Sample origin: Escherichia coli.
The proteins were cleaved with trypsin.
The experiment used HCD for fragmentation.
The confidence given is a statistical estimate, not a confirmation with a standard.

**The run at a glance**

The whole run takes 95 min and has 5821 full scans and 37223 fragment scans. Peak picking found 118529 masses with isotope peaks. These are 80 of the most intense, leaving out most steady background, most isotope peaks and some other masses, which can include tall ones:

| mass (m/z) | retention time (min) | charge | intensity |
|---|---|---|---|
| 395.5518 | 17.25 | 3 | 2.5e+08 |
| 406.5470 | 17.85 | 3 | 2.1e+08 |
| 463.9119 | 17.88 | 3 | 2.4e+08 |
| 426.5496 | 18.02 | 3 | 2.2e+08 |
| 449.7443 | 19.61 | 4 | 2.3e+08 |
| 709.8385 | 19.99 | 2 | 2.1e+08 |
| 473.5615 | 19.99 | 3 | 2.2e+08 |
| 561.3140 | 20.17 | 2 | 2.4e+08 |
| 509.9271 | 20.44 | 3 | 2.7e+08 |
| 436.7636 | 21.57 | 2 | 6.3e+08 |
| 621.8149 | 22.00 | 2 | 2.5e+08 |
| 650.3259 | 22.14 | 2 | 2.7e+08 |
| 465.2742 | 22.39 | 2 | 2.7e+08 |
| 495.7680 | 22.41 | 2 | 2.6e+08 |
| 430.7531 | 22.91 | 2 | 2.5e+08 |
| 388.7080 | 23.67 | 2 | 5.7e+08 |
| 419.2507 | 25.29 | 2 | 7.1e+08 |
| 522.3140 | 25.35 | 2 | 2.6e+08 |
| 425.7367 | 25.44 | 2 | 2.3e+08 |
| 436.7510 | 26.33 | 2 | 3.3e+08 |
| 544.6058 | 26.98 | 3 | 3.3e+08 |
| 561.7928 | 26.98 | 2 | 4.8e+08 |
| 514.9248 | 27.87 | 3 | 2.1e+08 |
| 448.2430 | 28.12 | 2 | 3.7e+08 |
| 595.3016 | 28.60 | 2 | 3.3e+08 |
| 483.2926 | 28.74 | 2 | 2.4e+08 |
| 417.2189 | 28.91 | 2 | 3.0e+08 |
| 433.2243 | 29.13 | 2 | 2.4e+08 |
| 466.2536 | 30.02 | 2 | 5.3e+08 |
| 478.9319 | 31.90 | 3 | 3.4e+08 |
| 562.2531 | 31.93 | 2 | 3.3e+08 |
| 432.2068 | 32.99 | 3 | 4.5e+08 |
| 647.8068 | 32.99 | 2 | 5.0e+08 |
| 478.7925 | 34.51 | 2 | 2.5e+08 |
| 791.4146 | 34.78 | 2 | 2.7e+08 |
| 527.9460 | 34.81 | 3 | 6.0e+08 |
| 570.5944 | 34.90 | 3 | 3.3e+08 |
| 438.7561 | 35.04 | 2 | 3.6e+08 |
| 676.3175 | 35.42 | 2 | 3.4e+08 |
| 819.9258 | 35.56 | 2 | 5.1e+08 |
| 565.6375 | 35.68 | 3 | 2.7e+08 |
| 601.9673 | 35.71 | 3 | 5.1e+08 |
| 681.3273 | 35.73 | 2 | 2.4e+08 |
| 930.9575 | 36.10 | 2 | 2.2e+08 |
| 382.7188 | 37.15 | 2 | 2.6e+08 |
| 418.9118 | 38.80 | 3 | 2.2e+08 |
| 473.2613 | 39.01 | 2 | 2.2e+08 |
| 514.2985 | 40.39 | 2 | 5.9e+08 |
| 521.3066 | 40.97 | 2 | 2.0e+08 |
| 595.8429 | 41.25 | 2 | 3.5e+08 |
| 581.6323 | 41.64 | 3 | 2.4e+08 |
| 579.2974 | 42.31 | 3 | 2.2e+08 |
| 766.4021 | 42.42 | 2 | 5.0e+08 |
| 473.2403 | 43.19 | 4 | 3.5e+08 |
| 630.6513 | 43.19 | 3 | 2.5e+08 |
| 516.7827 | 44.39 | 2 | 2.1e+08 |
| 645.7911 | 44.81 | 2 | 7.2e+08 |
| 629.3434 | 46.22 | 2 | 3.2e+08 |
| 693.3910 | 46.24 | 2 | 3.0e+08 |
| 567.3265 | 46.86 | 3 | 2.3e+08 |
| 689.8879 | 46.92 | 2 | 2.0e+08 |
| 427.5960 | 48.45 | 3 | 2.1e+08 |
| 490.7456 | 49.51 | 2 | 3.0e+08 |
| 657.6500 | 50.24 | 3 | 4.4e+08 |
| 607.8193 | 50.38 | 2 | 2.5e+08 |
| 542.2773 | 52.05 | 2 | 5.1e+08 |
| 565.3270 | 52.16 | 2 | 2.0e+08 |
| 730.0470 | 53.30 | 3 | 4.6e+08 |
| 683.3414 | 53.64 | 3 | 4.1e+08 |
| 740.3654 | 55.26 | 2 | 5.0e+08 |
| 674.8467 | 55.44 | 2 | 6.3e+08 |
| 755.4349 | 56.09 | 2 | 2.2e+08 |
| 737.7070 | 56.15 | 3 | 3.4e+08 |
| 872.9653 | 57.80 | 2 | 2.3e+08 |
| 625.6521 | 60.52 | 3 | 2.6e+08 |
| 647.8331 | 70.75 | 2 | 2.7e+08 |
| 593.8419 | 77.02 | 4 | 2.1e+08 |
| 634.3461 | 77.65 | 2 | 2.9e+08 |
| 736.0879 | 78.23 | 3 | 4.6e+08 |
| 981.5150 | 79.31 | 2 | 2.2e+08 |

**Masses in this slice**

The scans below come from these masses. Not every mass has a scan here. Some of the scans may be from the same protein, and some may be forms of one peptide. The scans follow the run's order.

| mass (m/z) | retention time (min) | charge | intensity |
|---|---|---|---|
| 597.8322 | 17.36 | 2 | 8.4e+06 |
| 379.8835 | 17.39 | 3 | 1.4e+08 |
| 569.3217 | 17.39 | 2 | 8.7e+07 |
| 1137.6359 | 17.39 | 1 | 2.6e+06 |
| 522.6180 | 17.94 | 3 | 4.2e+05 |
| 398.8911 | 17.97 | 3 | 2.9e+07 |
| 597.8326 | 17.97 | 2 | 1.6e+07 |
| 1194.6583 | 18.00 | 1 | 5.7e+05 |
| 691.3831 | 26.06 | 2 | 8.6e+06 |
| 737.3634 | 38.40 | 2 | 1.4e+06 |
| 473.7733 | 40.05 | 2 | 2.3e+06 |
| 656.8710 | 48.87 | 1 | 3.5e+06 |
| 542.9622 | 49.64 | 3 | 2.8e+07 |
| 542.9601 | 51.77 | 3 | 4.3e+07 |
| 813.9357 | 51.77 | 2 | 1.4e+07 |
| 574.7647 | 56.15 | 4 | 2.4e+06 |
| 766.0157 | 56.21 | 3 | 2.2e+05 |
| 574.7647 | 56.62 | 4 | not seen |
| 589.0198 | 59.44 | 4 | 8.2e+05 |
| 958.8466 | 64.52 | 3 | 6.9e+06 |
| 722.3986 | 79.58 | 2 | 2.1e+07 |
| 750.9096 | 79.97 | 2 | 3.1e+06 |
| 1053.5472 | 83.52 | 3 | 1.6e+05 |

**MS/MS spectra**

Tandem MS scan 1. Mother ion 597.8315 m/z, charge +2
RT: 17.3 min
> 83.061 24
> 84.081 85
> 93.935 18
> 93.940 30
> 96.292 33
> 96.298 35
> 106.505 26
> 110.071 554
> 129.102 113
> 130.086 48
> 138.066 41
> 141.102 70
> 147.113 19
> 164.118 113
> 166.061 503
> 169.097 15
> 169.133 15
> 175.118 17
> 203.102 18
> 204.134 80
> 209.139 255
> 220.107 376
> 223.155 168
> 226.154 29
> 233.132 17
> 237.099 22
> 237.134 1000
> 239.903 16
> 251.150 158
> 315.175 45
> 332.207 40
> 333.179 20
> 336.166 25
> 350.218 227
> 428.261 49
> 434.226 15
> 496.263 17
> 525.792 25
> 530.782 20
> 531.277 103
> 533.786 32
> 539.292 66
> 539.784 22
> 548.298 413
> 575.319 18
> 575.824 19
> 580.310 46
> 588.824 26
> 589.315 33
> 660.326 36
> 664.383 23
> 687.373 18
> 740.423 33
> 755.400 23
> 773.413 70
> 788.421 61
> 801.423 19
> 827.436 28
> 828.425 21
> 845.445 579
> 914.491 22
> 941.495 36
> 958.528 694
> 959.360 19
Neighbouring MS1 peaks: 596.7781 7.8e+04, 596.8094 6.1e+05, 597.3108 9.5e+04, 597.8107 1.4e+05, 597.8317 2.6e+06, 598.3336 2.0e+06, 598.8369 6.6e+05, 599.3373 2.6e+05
Rank 1: VHLGTRPTE[Carbamidomethyl]K
ID confidence: 0.75
Protein: Tetracycline repressor protein (tetR, F2WK53), if the peptide is right
Peak assignments: 84.081: imm K-NH3 | 110.071: imm H | 129.102: y1-H2O | 130.086: y1-NH3 | 147.113: y1 | 209.139: a2 | 223.155: int. HL-CO | 237.134: b2 | 251.150: int. HL | 315.175: int. GTR | 332.207: b3-H2O | 333.179: y2 | 350.218: b3 | 428.261: int. LGTR | 434.226: y3 | 531.277: y4 | 539.292: y9-H2O 2+ | 539.784: y9-NH3 2+ | 548.298: y9 2+ | 588.824: parent-H2O 2+ | 589.315: parent-NH3 2+ | 664.383: b6 | 687.373: y5 | 788.421: y6 | 827.436: y7-H2O | 828.425: y7-NH3 | 845.445: y7 | 941.495: y8-NH3 | 958.528: y8

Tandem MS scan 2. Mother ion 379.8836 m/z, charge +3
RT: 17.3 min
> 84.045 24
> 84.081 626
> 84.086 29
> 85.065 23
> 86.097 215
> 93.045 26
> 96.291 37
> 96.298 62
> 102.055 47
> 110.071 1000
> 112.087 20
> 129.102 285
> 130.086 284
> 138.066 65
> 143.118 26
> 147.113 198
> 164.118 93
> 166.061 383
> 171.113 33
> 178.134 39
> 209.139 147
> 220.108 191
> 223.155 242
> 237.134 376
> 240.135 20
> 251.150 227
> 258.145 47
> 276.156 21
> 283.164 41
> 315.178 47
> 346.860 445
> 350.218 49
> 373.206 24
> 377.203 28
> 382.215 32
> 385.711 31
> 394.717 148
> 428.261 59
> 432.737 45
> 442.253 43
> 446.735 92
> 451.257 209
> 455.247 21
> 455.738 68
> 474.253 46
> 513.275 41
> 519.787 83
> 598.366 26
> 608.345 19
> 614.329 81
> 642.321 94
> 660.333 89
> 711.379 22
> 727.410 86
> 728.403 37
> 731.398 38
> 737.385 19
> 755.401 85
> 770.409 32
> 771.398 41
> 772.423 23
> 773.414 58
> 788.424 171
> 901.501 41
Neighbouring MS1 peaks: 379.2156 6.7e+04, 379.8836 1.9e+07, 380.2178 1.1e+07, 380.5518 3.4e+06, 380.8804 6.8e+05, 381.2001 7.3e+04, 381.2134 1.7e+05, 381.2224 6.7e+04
Rank 1: VHLGTRPTEK
ID confidence: 0.99
Protein: Tetracycline repressor protein (tetR, F2WK53)
Peak assignments: 84.045: imm E-H2O | 84.081: imm K-NH3 | 86.097: imm L/I | 102.055: imm E | 110.071: imm H | 112.087: imm R-NH3 | 129.102: y1-H2O | 130.086: y1-NH3 | 143.118: int. LG-CO | 147.113: y1 | 171.113: int. LG | 209.139: a2 | 223.155: int. HL-CO | 237.134: b2 | 251.150: int. HL | 258.145: y2-H2O | 276.156: y2 | 315.178: int. GTR | 346.860: y9 3+ | 350.218: b3 | 377.203: y3 | 385.711: y7-H2O 2+ | 394.717: y7 2+ | 428.261: int. LGTR | 442.253: y8-H2O 2+ | 451.257: y8 2+ | 474.253: y4 | 519.787: y9 2+ | 731.398: y6 | 770.409: y7-H2O | 771.398: y7-NH3 | 788.424: y7 | 901.501: y8

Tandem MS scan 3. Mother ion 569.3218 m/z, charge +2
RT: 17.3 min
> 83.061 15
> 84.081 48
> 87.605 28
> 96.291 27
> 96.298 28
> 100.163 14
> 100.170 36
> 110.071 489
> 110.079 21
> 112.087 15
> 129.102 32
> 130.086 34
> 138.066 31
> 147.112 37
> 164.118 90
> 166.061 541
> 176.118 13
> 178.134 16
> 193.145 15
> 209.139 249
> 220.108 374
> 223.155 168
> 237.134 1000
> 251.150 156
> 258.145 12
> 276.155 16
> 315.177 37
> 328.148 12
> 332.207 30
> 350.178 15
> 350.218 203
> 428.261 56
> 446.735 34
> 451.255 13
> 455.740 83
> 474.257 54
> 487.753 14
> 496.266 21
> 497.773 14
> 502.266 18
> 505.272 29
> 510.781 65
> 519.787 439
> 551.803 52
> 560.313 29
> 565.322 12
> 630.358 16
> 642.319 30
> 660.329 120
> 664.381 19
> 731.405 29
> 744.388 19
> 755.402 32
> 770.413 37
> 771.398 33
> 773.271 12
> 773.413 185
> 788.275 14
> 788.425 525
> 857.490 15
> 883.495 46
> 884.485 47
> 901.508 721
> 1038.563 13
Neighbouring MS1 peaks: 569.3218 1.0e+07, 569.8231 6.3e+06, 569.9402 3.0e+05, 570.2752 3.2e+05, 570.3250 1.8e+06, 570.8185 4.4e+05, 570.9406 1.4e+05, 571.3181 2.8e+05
The same neutral mass as scan 2, in a different charge state and at about the same time. Recurring here: scan 2's y1, y2, y4, y6, y7, y8, y8 2+ and y9 2+.
Rank 1: VHLGTRPTEK
ID confidence: 0.99
Protein: Tetracycline repressor protein (tetR, F2WK53)
Peak assignments: 84.081: imm K-NH3 | 110.071: imm H | 112.087: imm R-NH3 | 129.102: y1-H2O | 130.086: y1-NH3 | 147.112: y1 | 209.139: a2 | 223.155: int. HL-CO | 237.134: b2 | 251.150: int. HL | 258.145: y2-H2O | 276.155: y2 | 315.177: int. GTR | 328.148: int. PTE | 332.207: b3-H2O | 350.218: b3 | 428.261: int. LGTR | 451.255: y8 2+ | 474.257: y4 | 487.753: b9-NH3 2+ | 496.266: b9 2+ | 510.781: y9-H2O 2+ | 519.787: y9 2+ | 560.313: parent-H2O 2+ | 630.358: y5 | 664.381: b6 | 731.405: y6 | 770.413: y7-H2O | 771.398: y7-NH3 | 788.425: y7 | 883.495: y8-H2O | 884.485: y8-NH3 | 901.508: y8 | 1038.563: y9

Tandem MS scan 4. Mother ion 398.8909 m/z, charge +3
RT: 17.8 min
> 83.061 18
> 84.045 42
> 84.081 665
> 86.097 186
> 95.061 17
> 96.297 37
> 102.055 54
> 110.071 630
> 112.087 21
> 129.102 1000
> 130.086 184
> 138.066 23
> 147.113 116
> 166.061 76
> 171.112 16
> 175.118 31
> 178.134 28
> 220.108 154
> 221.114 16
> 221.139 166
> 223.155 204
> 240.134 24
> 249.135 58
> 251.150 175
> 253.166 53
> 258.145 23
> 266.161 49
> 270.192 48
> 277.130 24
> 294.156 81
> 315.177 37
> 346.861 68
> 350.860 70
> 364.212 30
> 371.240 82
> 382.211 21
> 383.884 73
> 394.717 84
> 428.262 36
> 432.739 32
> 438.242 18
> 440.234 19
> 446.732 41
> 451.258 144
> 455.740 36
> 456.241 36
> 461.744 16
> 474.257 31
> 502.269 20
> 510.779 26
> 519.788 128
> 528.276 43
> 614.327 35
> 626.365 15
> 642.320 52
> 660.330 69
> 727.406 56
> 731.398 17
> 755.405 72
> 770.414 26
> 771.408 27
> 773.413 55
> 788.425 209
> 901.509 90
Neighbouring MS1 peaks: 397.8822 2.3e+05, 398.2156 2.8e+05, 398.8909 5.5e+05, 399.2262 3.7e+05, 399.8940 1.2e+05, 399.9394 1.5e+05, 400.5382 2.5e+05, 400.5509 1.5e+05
Against scan 3, this peptide measures about 57.02 Da heavier. Shared peaks include that scan's y1, y4, y6, y7, y8, y8 2+ and y9 2+. Moved by the same mass: scan 3's b2 to 294.156.
Rank 1: [Carbamidomethyl]-VHLGTRPTEK
ID confidence: 0.90
Protein: Tetracycline repressor protein (tetR, F2WK53)
Peak assignments: 84.045: imm E-H2O | 84.081: imm K-NH3 | 86.097: imm L/I | 102.055: imm E | 110.071: imm H | 112.087: imm R-NH3 | 129.102: a1 | 130.086: y1-NH3 | 147.113: y1 | 171.112: int. LG | 223.155: int. HL-CO | 251.150: int. HL | 258.145: y2-H2O | 266.161: a2 | 294.156: b2 | 315.177: int. GTR | 346.861: y9 3+ | 394.717: y7 2+ | 428.262: int. LGTR | 451.258: y8 2+ | 456.241: y4-H2O | 474.257: y4 | 510.779: y9-H2O 2+ | 519.788: y9 2+ | 731.398: y6 | 770.414: y7-H2O | 788.425: y7 | 901.509: y8

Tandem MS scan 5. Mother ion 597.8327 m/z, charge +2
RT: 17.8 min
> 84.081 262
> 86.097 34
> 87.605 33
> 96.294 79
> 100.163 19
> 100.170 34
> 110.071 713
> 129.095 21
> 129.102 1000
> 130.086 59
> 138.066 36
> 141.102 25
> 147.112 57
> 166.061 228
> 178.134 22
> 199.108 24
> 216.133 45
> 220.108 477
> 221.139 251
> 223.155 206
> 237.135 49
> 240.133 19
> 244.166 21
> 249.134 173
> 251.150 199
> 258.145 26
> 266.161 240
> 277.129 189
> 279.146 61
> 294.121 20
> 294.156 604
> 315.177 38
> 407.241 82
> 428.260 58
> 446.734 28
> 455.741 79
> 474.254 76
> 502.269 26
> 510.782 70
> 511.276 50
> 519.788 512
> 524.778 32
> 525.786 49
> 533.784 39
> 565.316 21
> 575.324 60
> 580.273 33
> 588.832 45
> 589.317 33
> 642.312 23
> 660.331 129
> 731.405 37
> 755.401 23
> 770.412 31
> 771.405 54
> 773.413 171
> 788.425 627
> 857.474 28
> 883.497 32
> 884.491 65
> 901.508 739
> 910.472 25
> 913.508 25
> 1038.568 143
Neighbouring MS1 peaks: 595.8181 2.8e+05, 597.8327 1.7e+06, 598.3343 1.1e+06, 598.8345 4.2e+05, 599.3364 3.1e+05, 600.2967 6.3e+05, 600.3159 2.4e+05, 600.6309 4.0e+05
Same neutral mass as scan 4, at another charge and at about the same time. Shared peaks include that scan's b2, y1, y4, y6, y7, y8 and y9 2+.
Rank 1: [Carbamidomethyl]-VHLGTRPTEK
ID confidence: 0.80
Protein: Tetracycline repressor protein (tetR, F2WK53), if the peptide is right
Peak assignments: 84.081: imm K-NH3 | 86.097: imm L/I | 110.071: imm H | 129.102: a1 | 130.086: y1-NH3 | 147.112: y1 | 199.108: int. PT | 223.155: int. HL-CO | 251.150: int. HL | 258.145: y2-H2O | 266.161: a2 | 294.156: b2 | 315.177: int. GTR | 407.241: b3 | 428.260: int. LGTR | 474.254: y4 | 510.782: y9-H2O 2+ | 511.276: y9-NH3 2+ | 519.788: y9 2+ | 524.778: b9 2+ | 588.832: parent-H2O 2+ | 589.317: parent-NH3 2+ | 731.405: y6 | 770.412: y7-H2O | 771.405: y7-NH3 | 788.425: y7 | 883.497: y8-H2O | 884.491: y8-NH3 | 901.508: y8 | 1038.568: y9

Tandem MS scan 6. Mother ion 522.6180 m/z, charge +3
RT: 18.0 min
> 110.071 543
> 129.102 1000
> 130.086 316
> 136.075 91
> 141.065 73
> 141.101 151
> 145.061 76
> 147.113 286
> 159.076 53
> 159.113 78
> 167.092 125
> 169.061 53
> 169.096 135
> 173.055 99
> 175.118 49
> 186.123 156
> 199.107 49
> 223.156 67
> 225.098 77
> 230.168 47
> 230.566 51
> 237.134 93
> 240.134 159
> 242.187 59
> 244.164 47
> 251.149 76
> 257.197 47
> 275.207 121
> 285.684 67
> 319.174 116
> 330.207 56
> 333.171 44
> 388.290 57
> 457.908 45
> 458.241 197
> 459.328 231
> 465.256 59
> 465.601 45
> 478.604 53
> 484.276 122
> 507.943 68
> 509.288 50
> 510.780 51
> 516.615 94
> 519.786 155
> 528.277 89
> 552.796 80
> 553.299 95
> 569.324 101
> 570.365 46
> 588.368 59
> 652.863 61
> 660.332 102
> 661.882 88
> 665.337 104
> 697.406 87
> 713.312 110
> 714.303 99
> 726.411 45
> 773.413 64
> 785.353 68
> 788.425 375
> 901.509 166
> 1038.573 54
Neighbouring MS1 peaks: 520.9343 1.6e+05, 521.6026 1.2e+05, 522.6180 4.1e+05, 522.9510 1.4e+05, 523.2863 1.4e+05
Compared with scan 4, this peptide measures about 371.18 Da heavier. Shared peaks include scan 4's y1, y7, y8 and y9 2+. Shifted by that mass: scan 4's b2 to 665.337 (b6 here).
Rank 1: DGAK[Carbamidomethyl]VHLGTRPTEK
ID confidence: 0.65
Next best: [Carbamidomethyl]-DGAKVHLGTRPTEK, probability 0.10
Too few site-determining ions to place the modification firmly.
Protein: Tetracycline repressor protein (tetR, F2WK53), if the peptide is right
Peak assignments (top candidate): 110.071: imm H | 129.102: y1-H2O | 130.086: y1-NH3 | 145.061: a2 | 147.113: y1 | 173.055: b2 | 333.171: b6 2+ | 484.276: y13 3+ | 510.780: y9-H2O 2+ | 516.615: parent-H2O 3+ | 519.786: y9 2+ | 528.277: b5 | 569.324: y10 2+ | 661.882: y11 2+ | 665.337: b6 | 697.406: y12 2+ | 788.425: y7 | 901.509: y8 | 1038.573: y9

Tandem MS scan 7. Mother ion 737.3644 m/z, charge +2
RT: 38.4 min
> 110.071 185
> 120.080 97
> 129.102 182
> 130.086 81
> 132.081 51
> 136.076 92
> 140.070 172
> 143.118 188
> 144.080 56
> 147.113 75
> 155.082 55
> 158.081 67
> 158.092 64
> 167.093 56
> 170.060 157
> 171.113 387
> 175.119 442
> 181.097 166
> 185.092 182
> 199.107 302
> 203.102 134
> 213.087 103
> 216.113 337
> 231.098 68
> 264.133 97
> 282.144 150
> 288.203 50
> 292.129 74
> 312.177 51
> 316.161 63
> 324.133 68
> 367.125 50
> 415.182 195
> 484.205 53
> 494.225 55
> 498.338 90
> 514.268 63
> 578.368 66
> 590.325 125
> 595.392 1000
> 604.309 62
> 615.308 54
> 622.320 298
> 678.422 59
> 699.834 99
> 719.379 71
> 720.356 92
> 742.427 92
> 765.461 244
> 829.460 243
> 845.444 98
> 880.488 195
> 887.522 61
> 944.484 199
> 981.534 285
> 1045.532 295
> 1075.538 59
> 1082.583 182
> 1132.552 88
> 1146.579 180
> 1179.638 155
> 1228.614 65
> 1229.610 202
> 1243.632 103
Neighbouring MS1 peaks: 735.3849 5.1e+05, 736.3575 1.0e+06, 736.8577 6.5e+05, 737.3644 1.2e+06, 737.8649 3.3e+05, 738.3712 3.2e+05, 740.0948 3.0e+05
Rank 1: ETPTTDSM[Oxidation]PPLLR
ID confidence: 0.99
Protein: Tetracycline repressor protein (tetR, F2WK53)
Peak assignments: 158.092: y1-NH3 | 175.119: y1 | 203.102: a2 | 213.087: b2-H2O | 231.098: b2 | 288.203: y2 | 415.182: int. PTTD | 498.338: y4 | 514.268: y9-H2O 2+ | 578.368: y5-NH3 | 590.325: y11-CH4SO 2+ | 595.392: y5 | 622.320: y11 2+ | 742.427: y6 | 765.461: y7-CH4SO | 829.460: y7 | 880.488: y8-CH4SO | 944.484: y8 | 981.534: y9-CH4SO | 1045.532: y9 | 1082.583: y10-CH4SO | 1146.579: y10 | 1179.638: y11-CH4SO | 1243.632: y11

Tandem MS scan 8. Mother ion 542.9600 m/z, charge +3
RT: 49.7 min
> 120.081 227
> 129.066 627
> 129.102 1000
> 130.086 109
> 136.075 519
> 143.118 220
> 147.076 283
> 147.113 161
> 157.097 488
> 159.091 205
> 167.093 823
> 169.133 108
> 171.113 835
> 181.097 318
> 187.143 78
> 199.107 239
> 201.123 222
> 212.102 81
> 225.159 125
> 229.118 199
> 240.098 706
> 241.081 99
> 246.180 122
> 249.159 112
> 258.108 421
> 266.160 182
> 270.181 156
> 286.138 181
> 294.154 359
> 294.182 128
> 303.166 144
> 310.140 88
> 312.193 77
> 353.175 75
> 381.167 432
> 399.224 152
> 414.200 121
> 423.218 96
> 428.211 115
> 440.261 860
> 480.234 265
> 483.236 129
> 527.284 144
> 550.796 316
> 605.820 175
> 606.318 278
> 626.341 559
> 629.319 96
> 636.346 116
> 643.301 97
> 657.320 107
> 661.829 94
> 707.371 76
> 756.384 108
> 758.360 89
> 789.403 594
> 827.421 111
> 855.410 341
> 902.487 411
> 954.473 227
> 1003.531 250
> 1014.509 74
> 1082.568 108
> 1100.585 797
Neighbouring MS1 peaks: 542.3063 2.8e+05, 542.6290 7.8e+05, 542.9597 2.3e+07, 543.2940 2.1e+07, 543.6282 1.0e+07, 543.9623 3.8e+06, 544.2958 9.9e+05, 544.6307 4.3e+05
Rank 1: LGVEQPTLYWH[Carbamidomethyl]VK
ID confidence: 0.90
Protein: Tetracycline repressor protein (tetR, F2WK53)
Peak assignments: 129.102: y1-H2O | 130.086: y1-NH3 | 136.075: imm Y | 143.118: a2 | 147.113: y1 | 157.097: int. GV | 159.091: imm W | 171.113: b2 | 181.097: int. PT-H2O | 199.107: int. PT | 201.123: int. VE-CO | 229.118: int. VE | 240.098: int. EQ-H2O | 246.180: y2 | 258.108: int. EQ | 266.160: int. H[Carbamidomethyl]V-CO | 270.181: b3 | 286.138: int. GVE | 294.154: int. H[Carbamidomethyl]V | 294.182: int. PTL-H2O | 312.193: int. PTL | 381.167: int. WH[Carbamidomethyl] | 399.224: b4 | 414.200: int. GVEQ | 440.261: y3 | 480.234: int. WH[Carbamidomethyl]V | 527.284: b5 | 550.796: y8 2+ | 605.820: y9-H2O 2+ | 606.318: b6-H2O | 626.341: y4 | 643.301: int. YWH[Carbamidomethyl]V | 707.371: b7-H2O | 789.403: y5 | 855.410: int. PTLYWH[Carbamidomethyl] | 902.487: y6 | 1003.531: y7 | 1082.568: y8-H2O | 1100.585: y8

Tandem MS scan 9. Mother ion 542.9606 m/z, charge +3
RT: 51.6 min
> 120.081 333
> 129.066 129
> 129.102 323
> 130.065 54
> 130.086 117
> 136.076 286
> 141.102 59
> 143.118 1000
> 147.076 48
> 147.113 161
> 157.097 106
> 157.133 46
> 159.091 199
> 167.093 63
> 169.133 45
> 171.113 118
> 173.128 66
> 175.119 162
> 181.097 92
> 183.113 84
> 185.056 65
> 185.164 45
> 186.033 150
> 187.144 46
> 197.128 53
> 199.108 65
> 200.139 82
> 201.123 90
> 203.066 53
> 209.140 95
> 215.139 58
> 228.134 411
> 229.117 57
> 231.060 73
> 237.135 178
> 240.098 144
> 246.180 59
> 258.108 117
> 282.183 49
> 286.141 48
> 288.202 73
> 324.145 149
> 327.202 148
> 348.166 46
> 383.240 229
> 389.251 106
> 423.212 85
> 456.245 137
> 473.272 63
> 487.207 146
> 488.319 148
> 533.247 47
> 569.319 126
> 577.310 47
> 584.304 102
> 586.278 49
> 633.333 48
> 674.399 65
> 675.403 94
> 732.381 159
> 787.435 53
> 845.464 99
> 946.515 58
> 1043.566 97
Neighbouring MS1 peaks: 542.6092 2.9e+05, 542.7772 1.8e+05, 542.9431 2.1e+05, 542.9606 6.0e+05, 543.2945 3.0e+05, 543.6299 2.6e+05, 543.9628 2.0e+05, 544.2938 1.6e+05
Rank 1: [Carbamidomethyl]-LGVEQPTLYWHVK
ID confidence: 0.90
Protein: Tetracycline repressor protein (tetR, F2WK53)
Peak assignments: 129.102: y1-H2O | 130.086: y1-NH3 | 136.076: imm Y | 143.118: a1 | 147.113: y1 | 157.097: int. GV | 159.091: imm W | 171.113: b1 | 181.097: int. PT-H2O | 187.144: int. TL-CO | 197.128: int. TL-H2O | 199.108: int. PT | 200.139: a2 | 201.123: int. VE-CO | 209.140: int. HV-CO | 215.139: int. TL | 228.134: b2 | 229.117: int. VE | 237.135: int. HV | 240.098: int. EQ-H2O | 246.180: y2 | 258.108: int. EQ | 286.141: int. GVE | 324.145: int. WH | 327.202: b3 | 383.240: y3 | 423.212: int. WHV | 456.245: b4 | 487.207: int. YWH | 569.319: y4 | 577.310: y9-H2O 2+ | 584.304: b5 | 586.278: int. YWHV | 732.381: y5 | 845.464: y6 | 946.515: y7 | 1043.566: y8

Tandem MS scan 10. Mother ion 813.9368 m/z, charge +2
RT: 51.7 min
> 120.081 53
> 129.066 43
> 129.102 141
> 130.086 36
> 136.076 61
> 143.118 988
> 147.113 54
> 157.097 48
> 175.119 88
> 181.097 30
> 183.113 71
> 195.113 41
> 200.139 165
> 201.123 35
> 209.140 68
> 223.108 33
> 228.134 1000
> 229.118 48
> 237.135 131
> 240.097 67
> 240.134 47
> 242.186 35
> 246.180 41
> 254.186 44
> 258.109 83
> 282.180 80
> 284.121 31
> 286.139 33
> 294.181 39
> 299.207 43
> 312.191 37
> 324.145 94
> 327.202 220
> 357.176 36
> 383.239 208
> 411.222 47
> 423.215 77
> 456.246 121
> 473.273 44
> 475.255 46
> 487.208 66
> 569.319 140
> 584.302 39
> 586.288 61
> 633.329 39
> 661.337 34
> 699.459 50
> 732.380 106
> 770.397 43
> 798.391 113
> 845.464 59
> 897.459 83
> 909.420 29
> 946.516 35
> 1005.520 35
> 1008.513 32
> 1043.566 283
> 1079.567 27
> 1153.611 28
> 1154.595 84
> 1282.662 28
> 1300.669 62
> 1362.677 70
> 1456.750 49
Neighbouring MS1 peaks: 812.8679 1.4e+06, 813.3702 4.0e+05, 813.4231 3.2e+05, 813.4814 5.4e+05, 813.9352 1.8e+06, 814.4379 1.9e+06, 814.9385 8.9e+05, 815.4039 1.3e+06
The same neutral mass as scan 9, at another charge and at about the same time. The peaks in common include scan 9's y1, y2, y3, y4, y5, y6, y7 and y8.
Rank 1: [Carbamidomethyl]-LGVEQPTLYWHVK
ID confidence: 0.90
Protein: Tetracycline repressor protein (tetR, F2WK53)
Peak assignments: 129.102: y1-H2O | 130.086: y1-NH3 | 136.076: imm Y | 143.118: a1 | 147.113: y1 | 157.097: int. GV | 200.139: a2 | 201.123: int. VE-CO | 209.140: int. HV-CO | 228.134: b2 | 229.118: int. VE | 237.135: int. HV | 240.097: int. EQ-H2O | 246.180: y2 | 258.109: int. EQ | 286.139: int. GVE | 294.181: int. PTL-H2O | 299.207: a3 | 312.191: int. PTL | 324.145: int. WH | 327.202: b3 | 357.176: int. VEQ | 383.239: y3 | 423.215: int. WHV | 456.246: b4 | 475.255: int. PTLY | 487.208: int. YWH | 569.319: y4 | 584.302: b5 | 661.337: int. PTLYW | 732.380: y5 | 798.391: int. PTLYWH | 845.464: y6 | 946.516: y7 | 1043.566: y8 | 1153.611: y9-H2O | 1154.595: y9-NH3 | 1282.662: y10-H2O | 1300.669: y10 | 1456.750: y12

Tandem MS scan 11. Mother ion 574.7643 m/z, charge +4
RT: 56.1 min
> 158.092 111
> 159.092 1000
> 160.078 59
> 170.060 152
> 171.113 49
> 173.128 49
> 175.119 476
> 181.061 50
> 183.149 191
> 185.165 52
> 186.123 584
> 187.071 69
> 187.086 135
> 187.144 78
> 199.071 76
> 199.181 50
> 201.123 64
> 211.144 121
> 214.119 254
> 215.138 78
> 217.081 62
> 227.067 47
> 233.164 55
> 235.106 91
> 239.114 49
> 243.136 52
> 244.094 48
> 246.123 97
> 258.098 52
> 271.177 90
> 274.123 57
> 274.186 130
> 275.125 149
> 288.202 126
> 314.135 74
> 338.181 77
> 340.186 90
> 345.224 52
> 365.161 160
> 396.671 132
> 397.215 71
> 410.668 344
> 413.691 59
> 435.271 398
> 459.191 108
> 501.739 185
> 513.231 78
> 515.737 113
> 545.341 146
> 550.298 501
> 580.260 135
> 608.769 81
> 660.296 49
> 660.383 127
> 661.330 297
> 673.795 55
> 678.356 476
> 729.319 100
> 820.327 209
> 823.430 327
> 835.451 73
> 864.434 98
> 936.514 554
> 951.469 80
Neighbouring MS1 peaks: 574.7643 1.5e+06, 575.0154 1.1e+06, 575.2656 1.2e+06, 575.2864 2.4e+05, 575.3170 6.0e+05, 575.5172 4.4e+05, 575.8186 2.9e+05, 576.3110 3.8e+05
Rank 1: HHTHFC[Carbamidomethyl]PLEGESWQDFLR
ID confidence: 0.99
Protein: Tetracycline repressor protein (tetR, F2WK53)
Peak assignments: 158.092: y1-NH3 | 159.092: imm W | 175.119: y1 | 183.149: int. PL-CO | 187.071: int. EG | 199.071: int. ES-H2O | 211.144: int. PL | 215.138: int. LE-CO | 217.081: int. ES | 239.114: int. HT | 243.136: int. LE | 244.094: int. QD | 271.177: y2-NH3 | 275.125: b2 | 288.202: y2 | 340.186: int. PLE | 410.668: b6 2+ | 435.271: y3 | 459.191: b7 2+ | 513.231: b4 | 515.737: b8 2+ | 550.298: y4 | 580.260: b9 2+ | 608.769: b10 2+ | 660.296: b5 | 661.330: y5-NH3 | 678.356: y5 | 820.327: b6 | 864.434: y6 | 951.469: y7

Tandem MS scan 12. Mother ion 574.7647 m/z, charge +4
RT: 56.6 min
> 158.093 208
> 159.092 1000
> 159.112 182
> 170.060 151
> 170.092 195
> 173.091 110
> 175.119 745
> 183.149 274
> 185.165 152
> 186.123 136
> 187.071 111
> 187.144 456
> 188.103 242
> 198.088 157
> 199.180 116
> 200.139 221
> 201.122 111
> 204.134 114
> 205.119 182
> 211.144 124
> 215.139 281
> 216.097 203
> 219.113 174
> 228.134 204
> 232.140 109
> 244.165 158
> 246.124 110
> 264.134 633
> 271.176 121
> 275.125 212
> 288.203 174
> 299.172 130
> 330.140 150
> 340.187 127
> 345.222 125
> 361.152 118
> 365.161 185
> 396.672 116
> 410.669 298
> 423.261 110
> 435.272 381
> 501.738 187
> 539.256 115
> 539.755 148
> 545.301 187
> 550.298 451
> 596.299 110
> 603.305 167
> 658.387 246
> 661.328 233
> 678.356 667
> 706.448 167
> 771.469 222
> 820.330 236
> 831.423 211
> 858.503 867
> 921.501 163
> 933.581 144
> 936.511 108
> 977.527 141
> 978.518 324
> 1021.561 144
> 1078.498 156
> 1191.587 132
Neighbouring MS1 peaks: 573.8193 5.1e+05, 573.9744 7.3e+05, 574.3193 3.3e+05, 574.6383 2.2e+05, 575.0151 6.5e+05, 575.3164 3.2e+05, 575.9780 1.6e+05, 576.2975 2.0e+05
The same precursor as scan 11. Recurring here: that scan's b2, b6, b6 2+, y1, y2, y3, y4 and y5.
Rank 1: HHTHFC[Carbamidomethyl]PLEGESWQDFLR
ID confidence: 0.90
Protein: Tetracycline repressor protein (tetR, F2WK53)
Peak assignments: 158.093: y1-NH3 | 159.092: imm W | 175.119: y1 | 271.176: y2-NH3 | 275.125: b2 | 288.203: y2 | 340.187: int. PLE | 410.669: b6 2+ | 435.272: y3 | 550.298: y4 | 661.328: y5-NH3 | 678.356: y5 | 820.330: b6

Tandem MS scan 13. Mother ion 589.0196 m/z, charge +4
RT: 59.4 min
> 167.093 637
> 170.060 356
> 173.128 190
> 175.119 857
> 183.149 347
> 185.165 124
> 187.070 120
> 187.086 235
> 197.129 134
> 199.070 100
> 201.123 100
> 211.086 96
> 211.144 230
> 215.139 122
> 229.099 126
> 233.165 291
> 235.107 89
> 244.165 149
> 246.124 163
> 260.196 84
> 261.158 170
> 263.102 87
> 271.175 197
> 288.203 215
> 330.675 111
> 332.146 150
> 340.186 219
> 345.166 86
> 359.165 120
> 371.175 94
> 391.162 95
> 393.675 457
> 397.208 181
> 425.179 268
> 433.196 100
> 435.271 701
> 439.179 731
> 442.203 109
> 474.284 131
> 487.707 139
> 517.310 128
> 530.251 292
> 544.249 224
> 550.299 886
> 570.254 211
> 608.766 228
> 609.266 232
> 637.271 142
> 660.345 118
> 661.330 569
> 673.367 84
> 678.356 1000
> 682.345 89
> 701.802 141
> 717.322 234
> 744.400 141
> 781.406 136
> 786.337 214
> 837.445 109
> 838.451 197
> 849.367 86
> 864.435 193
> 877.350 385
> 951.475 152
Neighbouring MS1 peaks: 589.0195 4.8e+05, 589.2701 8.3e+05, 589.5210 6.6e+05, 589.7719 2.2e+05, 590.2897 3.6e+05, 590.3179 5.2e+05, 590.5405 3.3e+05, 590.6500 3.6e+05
Rank 1: [Carbamidomethyl]-HHTHFC[Carbamidomethyl]PLEGESWQDFLR
ID confidence: 0.40
Next best: HH[Carbamidomethyl]THFC[Carbamidomethyl]PLEGESWQDFLR, probability 0.15; H[Carbamidomethyl]HTHFC[Carbamidomethyl]PLEGESWQDFLR, probability 0.15
Too few site-determining ions to place the modification firmly.
Protein: Tetracycline repressor protein (tetR, F2WK53), if the peptide is right
Peak assignments (top candidate): 167.093: a1 | 175.119: y1 | 183.149: int. PL-CO | 187.070: int. EG | 211.144: int. PL | 233.165: int. FL-CO | 235.107: int. DF-CO | 261.158: int. FL | 263.102: int. DF | 271.175: y2-NH3 | 288.203: y2 | 330.675: y5-H2O 2+ | 332.146: b2 | 340.186: int. PLE | 359.165: b5 2+ | 371.175: int. C[Carbamidomethyl]PL | 391.162: int. QDF | 397.208: int. PLEG | 433.196: b3 | 435.271: y3 | 439.179: b6 2+ | 487.707: b7 2+ | 544.249: b8 2+ | 550.299: y4 | 570.254: b4 | 608.766: b9 2+ | 609.266: b9 2+ isotope | 660.345: y5-H2O | 661.330: y5-NH3 | 678.356: y5 | 701.802: b11 2+ | 717.322: b5 | 864.435: y6 | 877.350: b6 | 951.475: y7

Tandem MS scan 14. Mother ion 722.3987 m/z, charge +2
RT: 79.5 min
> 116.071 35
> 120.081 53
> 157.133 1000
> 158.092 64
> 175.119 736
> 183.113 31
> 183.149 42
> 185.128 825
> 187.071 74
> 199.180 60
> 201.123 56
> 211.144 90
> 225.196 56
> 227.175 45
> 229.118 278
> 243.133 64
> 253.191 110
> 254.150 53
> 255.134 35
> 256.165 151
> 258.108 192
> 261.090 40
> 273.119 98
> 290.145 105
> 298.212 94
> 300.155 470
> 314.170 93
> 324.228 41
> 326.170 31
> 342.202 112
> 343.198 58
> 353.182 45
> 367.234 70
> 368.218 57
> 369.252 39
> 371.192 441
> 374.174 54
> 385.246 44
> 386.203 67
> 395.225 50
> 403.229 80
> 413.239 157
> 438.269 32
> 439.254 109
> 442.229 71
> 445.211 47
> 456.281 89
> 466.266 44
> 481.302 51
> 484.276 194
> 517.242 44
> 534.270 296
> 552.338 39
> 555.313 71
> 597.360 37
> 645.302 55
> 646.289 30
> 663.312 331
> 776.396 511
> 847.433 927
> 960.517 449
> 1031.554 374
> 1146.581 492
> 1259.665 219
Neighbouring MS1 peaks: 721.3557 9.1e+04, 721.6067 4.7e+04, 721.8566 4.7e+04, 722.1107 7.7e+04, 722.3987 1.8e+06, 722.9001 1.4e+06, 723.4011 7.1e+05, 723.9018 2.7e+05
Rank 1: ALLDALAIEMLDR
ID confidence: 0.99
Protein: Tetracycline repressor protein (tetR, F2WK53)
Peak assignments: 157.133: a2 | 158.092: y1-NH3 | 175.119: y1 | 185.128: b2 | 187.071: int. DA | 199.180: int. LL-CO | 201.123: int. LD-CO | 227.175: int. LL | 229.118: int. LD | 243.133: int. IE | 256.165: int. ALA | 261.090: int. EM | 273.119: y2-NH3 | 290.145: y2 | 298.212: b3 | 300.155: int. LDA | 314.170: int. AIE | 342.202: int. LLD | 371.192: int. DALA | 374.174: int. IEM | 385.246: a4 | 386.203: y3-NH3 | 395.225: b4-H2O | 403.229: y3 | 413.239: b4 | 445.211: int. AIEM | 456.281: a5 | 466.266: b5-H2O | 484.276: b5 | 517.242: y4-NH3 | 534.270: y4 | 597.360: b6 | 645.302: y5-H2O | 646.289: y5-NH3 | 663.312: y5 | 776.396: y6 | 847.433: y7 | 960.517: y8 | 1031.554: y9 | 1146.581: y10 | 1259.665: y11

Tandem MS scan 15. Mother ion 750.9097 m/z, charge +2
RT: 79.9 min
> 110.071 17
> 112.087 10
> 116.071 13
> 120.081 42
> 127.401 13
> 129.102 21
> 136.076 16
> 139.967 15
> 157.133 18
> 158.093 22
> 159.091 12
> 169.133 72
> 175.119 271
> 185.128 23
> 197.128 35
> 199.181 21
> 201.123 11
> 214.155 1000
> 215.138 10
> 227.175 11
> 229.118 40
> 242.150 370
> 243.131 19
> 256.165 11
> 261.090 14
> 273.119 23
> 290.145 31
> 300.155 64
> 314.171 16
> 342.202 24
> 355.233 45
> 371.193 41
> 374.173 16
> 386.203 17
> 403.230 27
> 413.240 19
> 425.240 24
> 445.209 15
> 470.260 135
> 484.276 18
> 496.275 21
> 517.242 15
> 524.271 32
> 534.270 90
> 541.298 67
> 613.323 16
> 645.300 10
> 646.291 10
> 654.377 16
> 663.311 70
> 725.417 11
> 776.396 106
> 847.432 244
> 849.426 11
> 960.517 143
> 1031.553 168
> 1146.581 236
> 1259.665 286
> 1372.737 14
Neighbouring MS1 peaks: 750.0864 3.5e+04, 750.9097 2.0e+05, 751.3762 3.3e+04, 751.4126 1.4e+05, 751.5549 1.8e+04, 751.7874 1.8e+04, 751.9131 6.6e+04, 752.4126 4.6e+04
Relative to scan 14, the neutral mass is about 57.02 Da heavier. Recurring here: that scan's y4, y5, y6, y7, y8, y9, y10 and y11. Moved by the same mass: scan 14's b2 to 242.150, b3 to 355.233, b4 to 470.260, b5 to 541.298, b6 to 654.377.
Rank 1: [Carbamidomethyl]-ALLDALAIEMLDR
ID confidence: 0.85
Protein: Tetracycline repressor protein (tetR, F2WK53)
Peak assignments: 112.087: imm R-NH3 | 157.133: int. AL-CO | 158.093: y1-NH3 | 175.119: y1 | 185.128: int. AL | 199.181: int. LL-CO | 201.123: int. LD-CO | 214.155: a2 | 227.175: int. LL | 229.118: int. LD | 242.150: b2 | 256.165: int. ALA | 261.090: int. EM | 273.119: y2-NH3 | 290.145: y2 | 300.155: int. LDA | 314.171: int. AIE | 342.202: int. LLD | 355.233: b3 | 371.193: int. DALA | 374.173: int. IEM | 386.203: y3-NH3 | 403.230: y3 | 413.240: int. LLDA | 445.209: int. AIEM | 470.260: b4 | 517.242: y4-NH3 | 534.270: y4 | 541.298: b5 | 645.300: y5-H2O | 646.291: y5-NH3 | 654.377: b6 | 663.311: y5 | 725.417: b7 | 776.396: y6 | 847.432: y7 | 960.517: y8 | 1031.553: y9 | 1146.581: y10 | 1259.665: y11 | 1372.737: y12

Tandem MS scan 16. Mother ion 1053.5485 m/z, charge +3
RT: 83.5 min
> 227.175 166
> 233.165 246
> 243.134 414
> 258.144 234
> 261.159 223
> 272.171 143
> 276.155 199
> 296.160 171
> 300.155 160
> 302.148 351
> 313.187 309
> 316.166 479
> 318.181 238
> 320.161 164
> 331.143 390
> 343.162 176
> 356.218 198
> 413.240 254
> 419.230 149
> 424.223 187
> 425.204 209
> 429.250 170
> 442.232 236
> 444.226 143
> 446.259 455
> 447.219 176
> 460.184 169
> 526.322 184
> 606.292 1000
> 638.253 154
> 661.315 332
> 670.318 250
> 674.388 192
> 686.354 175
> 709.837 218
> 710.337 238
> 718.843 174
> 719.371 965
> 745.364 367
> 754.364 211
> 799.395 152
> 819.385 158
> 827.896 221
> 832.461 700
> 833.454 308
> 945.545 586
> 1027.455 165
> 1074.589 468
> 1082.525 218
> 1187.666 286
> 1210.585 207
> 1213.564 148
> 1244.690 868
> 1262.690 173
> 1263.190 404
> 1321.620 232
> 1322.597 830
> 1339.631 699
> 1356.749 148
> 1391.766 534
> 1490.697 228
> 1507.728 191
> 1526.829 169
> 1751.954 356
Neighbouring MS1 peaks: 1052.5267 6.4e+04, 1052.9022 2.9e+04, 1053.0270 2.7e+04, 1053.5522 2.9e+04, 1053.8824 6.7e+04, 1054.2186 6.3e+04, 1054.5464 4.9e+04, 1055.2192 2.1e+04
Rank 1: QAIELFDHQGAEPAFLFGLELIIC[Carbamidomethyl]GLEK
ID confidence: 0.99
Protein: Tetracycline repressor protein (tetR, F2WK53)
Peak assignments: 227.175: int. LI | 233.165: int. LF-CO | 243.134: int. IE | 258.144: y2-H2O | 261.159: int. LF | 276.155: y2 | 296.160: b3-NH3 | 300.155: int. GLE | 313.187: b3 | 316.166: int. PAF | 318.181: int. LFG | 331.143: int. IC[Carbamidomethyl]G | 356.218: int. IEL | 413.240: int. GLEL | 424.223: b4-H2O | 425.204: b4-NH3 | 429.250: int. PAFL | 442.232: b4 | 444.226: int. IIC[Carbamidomethyl]G | 446.259: y4 | 460.184: int. C[Carbamidomethyl]GLE | 606.292: y5 | 661.315: b12-H2O 2+ | 670.318: b12 2+ | 709.837: b13-H2O 2+ | 710.337: b13-NH3 2+ | 718.843: b13 2+ | 719.371: y6 | 745.364: b14-H2O 2+ | 754.364: b14 2+ | 799.395: b7-H2O | 819.385: b15-NH3 2+ | 827.896: b15 2+ | 832.461: y7 | 945.545: y8 | 1074.589: y9 | 1082.525: b9 | 1187.666: y10 | 1210.585: b11 | 1244.690: y11 | 1321.620: b12-H2O | 1322.597: b12-NH3 | 1339.631: b12 | 1391.766: y12 | 1490.697: b14-NH3 | 1507.728: b14

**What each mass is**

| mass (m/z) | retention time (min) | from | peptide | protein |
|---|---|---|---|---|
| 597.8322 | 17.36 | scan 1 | VHLGTRPTE[Carbamidomethyl]K (uncertain) | tetR, if the peptide is right |
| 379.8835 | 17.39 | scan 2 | VHLGTRPTEK | tetR |
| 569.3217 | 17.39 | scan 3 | VHLGTRPTEK | tetR |
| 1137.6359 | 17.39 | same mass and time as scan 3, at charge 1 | VHLGTRPTEK | tetR |
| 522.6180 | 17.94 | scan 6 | DGAK[Carbamidomethyl]VHLGTRPTEK (uncertain) | tetR, if the peptide is right |
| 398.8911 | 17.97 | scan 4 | [Carbamidomethyl]-VHLGTRPTEK | tetR |
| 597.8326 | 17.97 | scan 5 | [Carbamidomethyl]-VHLGTRPTEK (uncertain) | tetR, if the peptide is right |
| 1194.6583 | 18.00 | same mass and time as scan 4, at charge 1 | [Carbamidomethyl]-VHLGTRPTEK | tetR |
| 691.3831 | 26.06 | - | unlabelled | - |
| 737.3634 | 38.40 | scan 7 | ETPTTDSM[Oxidation]PPLLR | tetR |
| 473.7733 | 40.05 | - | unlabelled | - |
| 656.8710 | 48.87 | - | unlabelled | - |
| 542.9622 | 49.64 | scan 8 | LGVEQPTLYWH[Carbamidomethyl]VK | tetR |
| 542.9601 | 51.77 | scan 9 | [Carbamidomethyl]-LGVEQPTLYWHVK | tetR |
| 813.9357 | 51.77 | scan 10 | [Carbamidomethyl]-LGVEQPTLYWHVK | tetR |
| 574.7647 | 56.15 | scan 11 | HHTHFC[Carbamidomethyl]PLEGESWQDFLR | tetR |
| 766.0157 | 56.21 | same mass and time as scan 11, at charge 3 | HHTHFC[Carbamidomethyl]PLEGESWQDFLR | tetR |
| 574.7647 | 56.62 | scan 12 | HHTHFC[Carbamidomethyl]PLEGESWQDFLR | tetR |
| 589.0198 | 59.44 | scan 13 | [Carbamidomethyl]-HHTHFC[Carbamidomethyl]PLEGESWQDFLR (only a guess) | tetR, if the peptide is right |
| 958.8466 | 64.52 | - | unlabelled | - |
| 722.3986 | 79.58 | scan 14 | ALLDALAIEMLDR | tetR |
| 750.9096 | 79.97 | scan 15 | [Carbamidomethyl]-ALLDALAIEMLDR | tetR |
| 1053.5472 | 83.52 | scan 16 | QAIELFDHQGAEPAFLFGLELIIC[Carbamidomethyl]GLEK | tetR |

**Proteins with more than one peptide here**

- Scans 2, 3, 4, 7, 8, 9, 10, 11, 12, 14, 15 and 16: 6 peptides of Tetracycline repressor protein (tetR, F2WK53). These scans cover residues 34-46, 50-80, 99-108 and 159-199 of its 207 residues. Scans 1, 5, 6 and 13 may belong here too.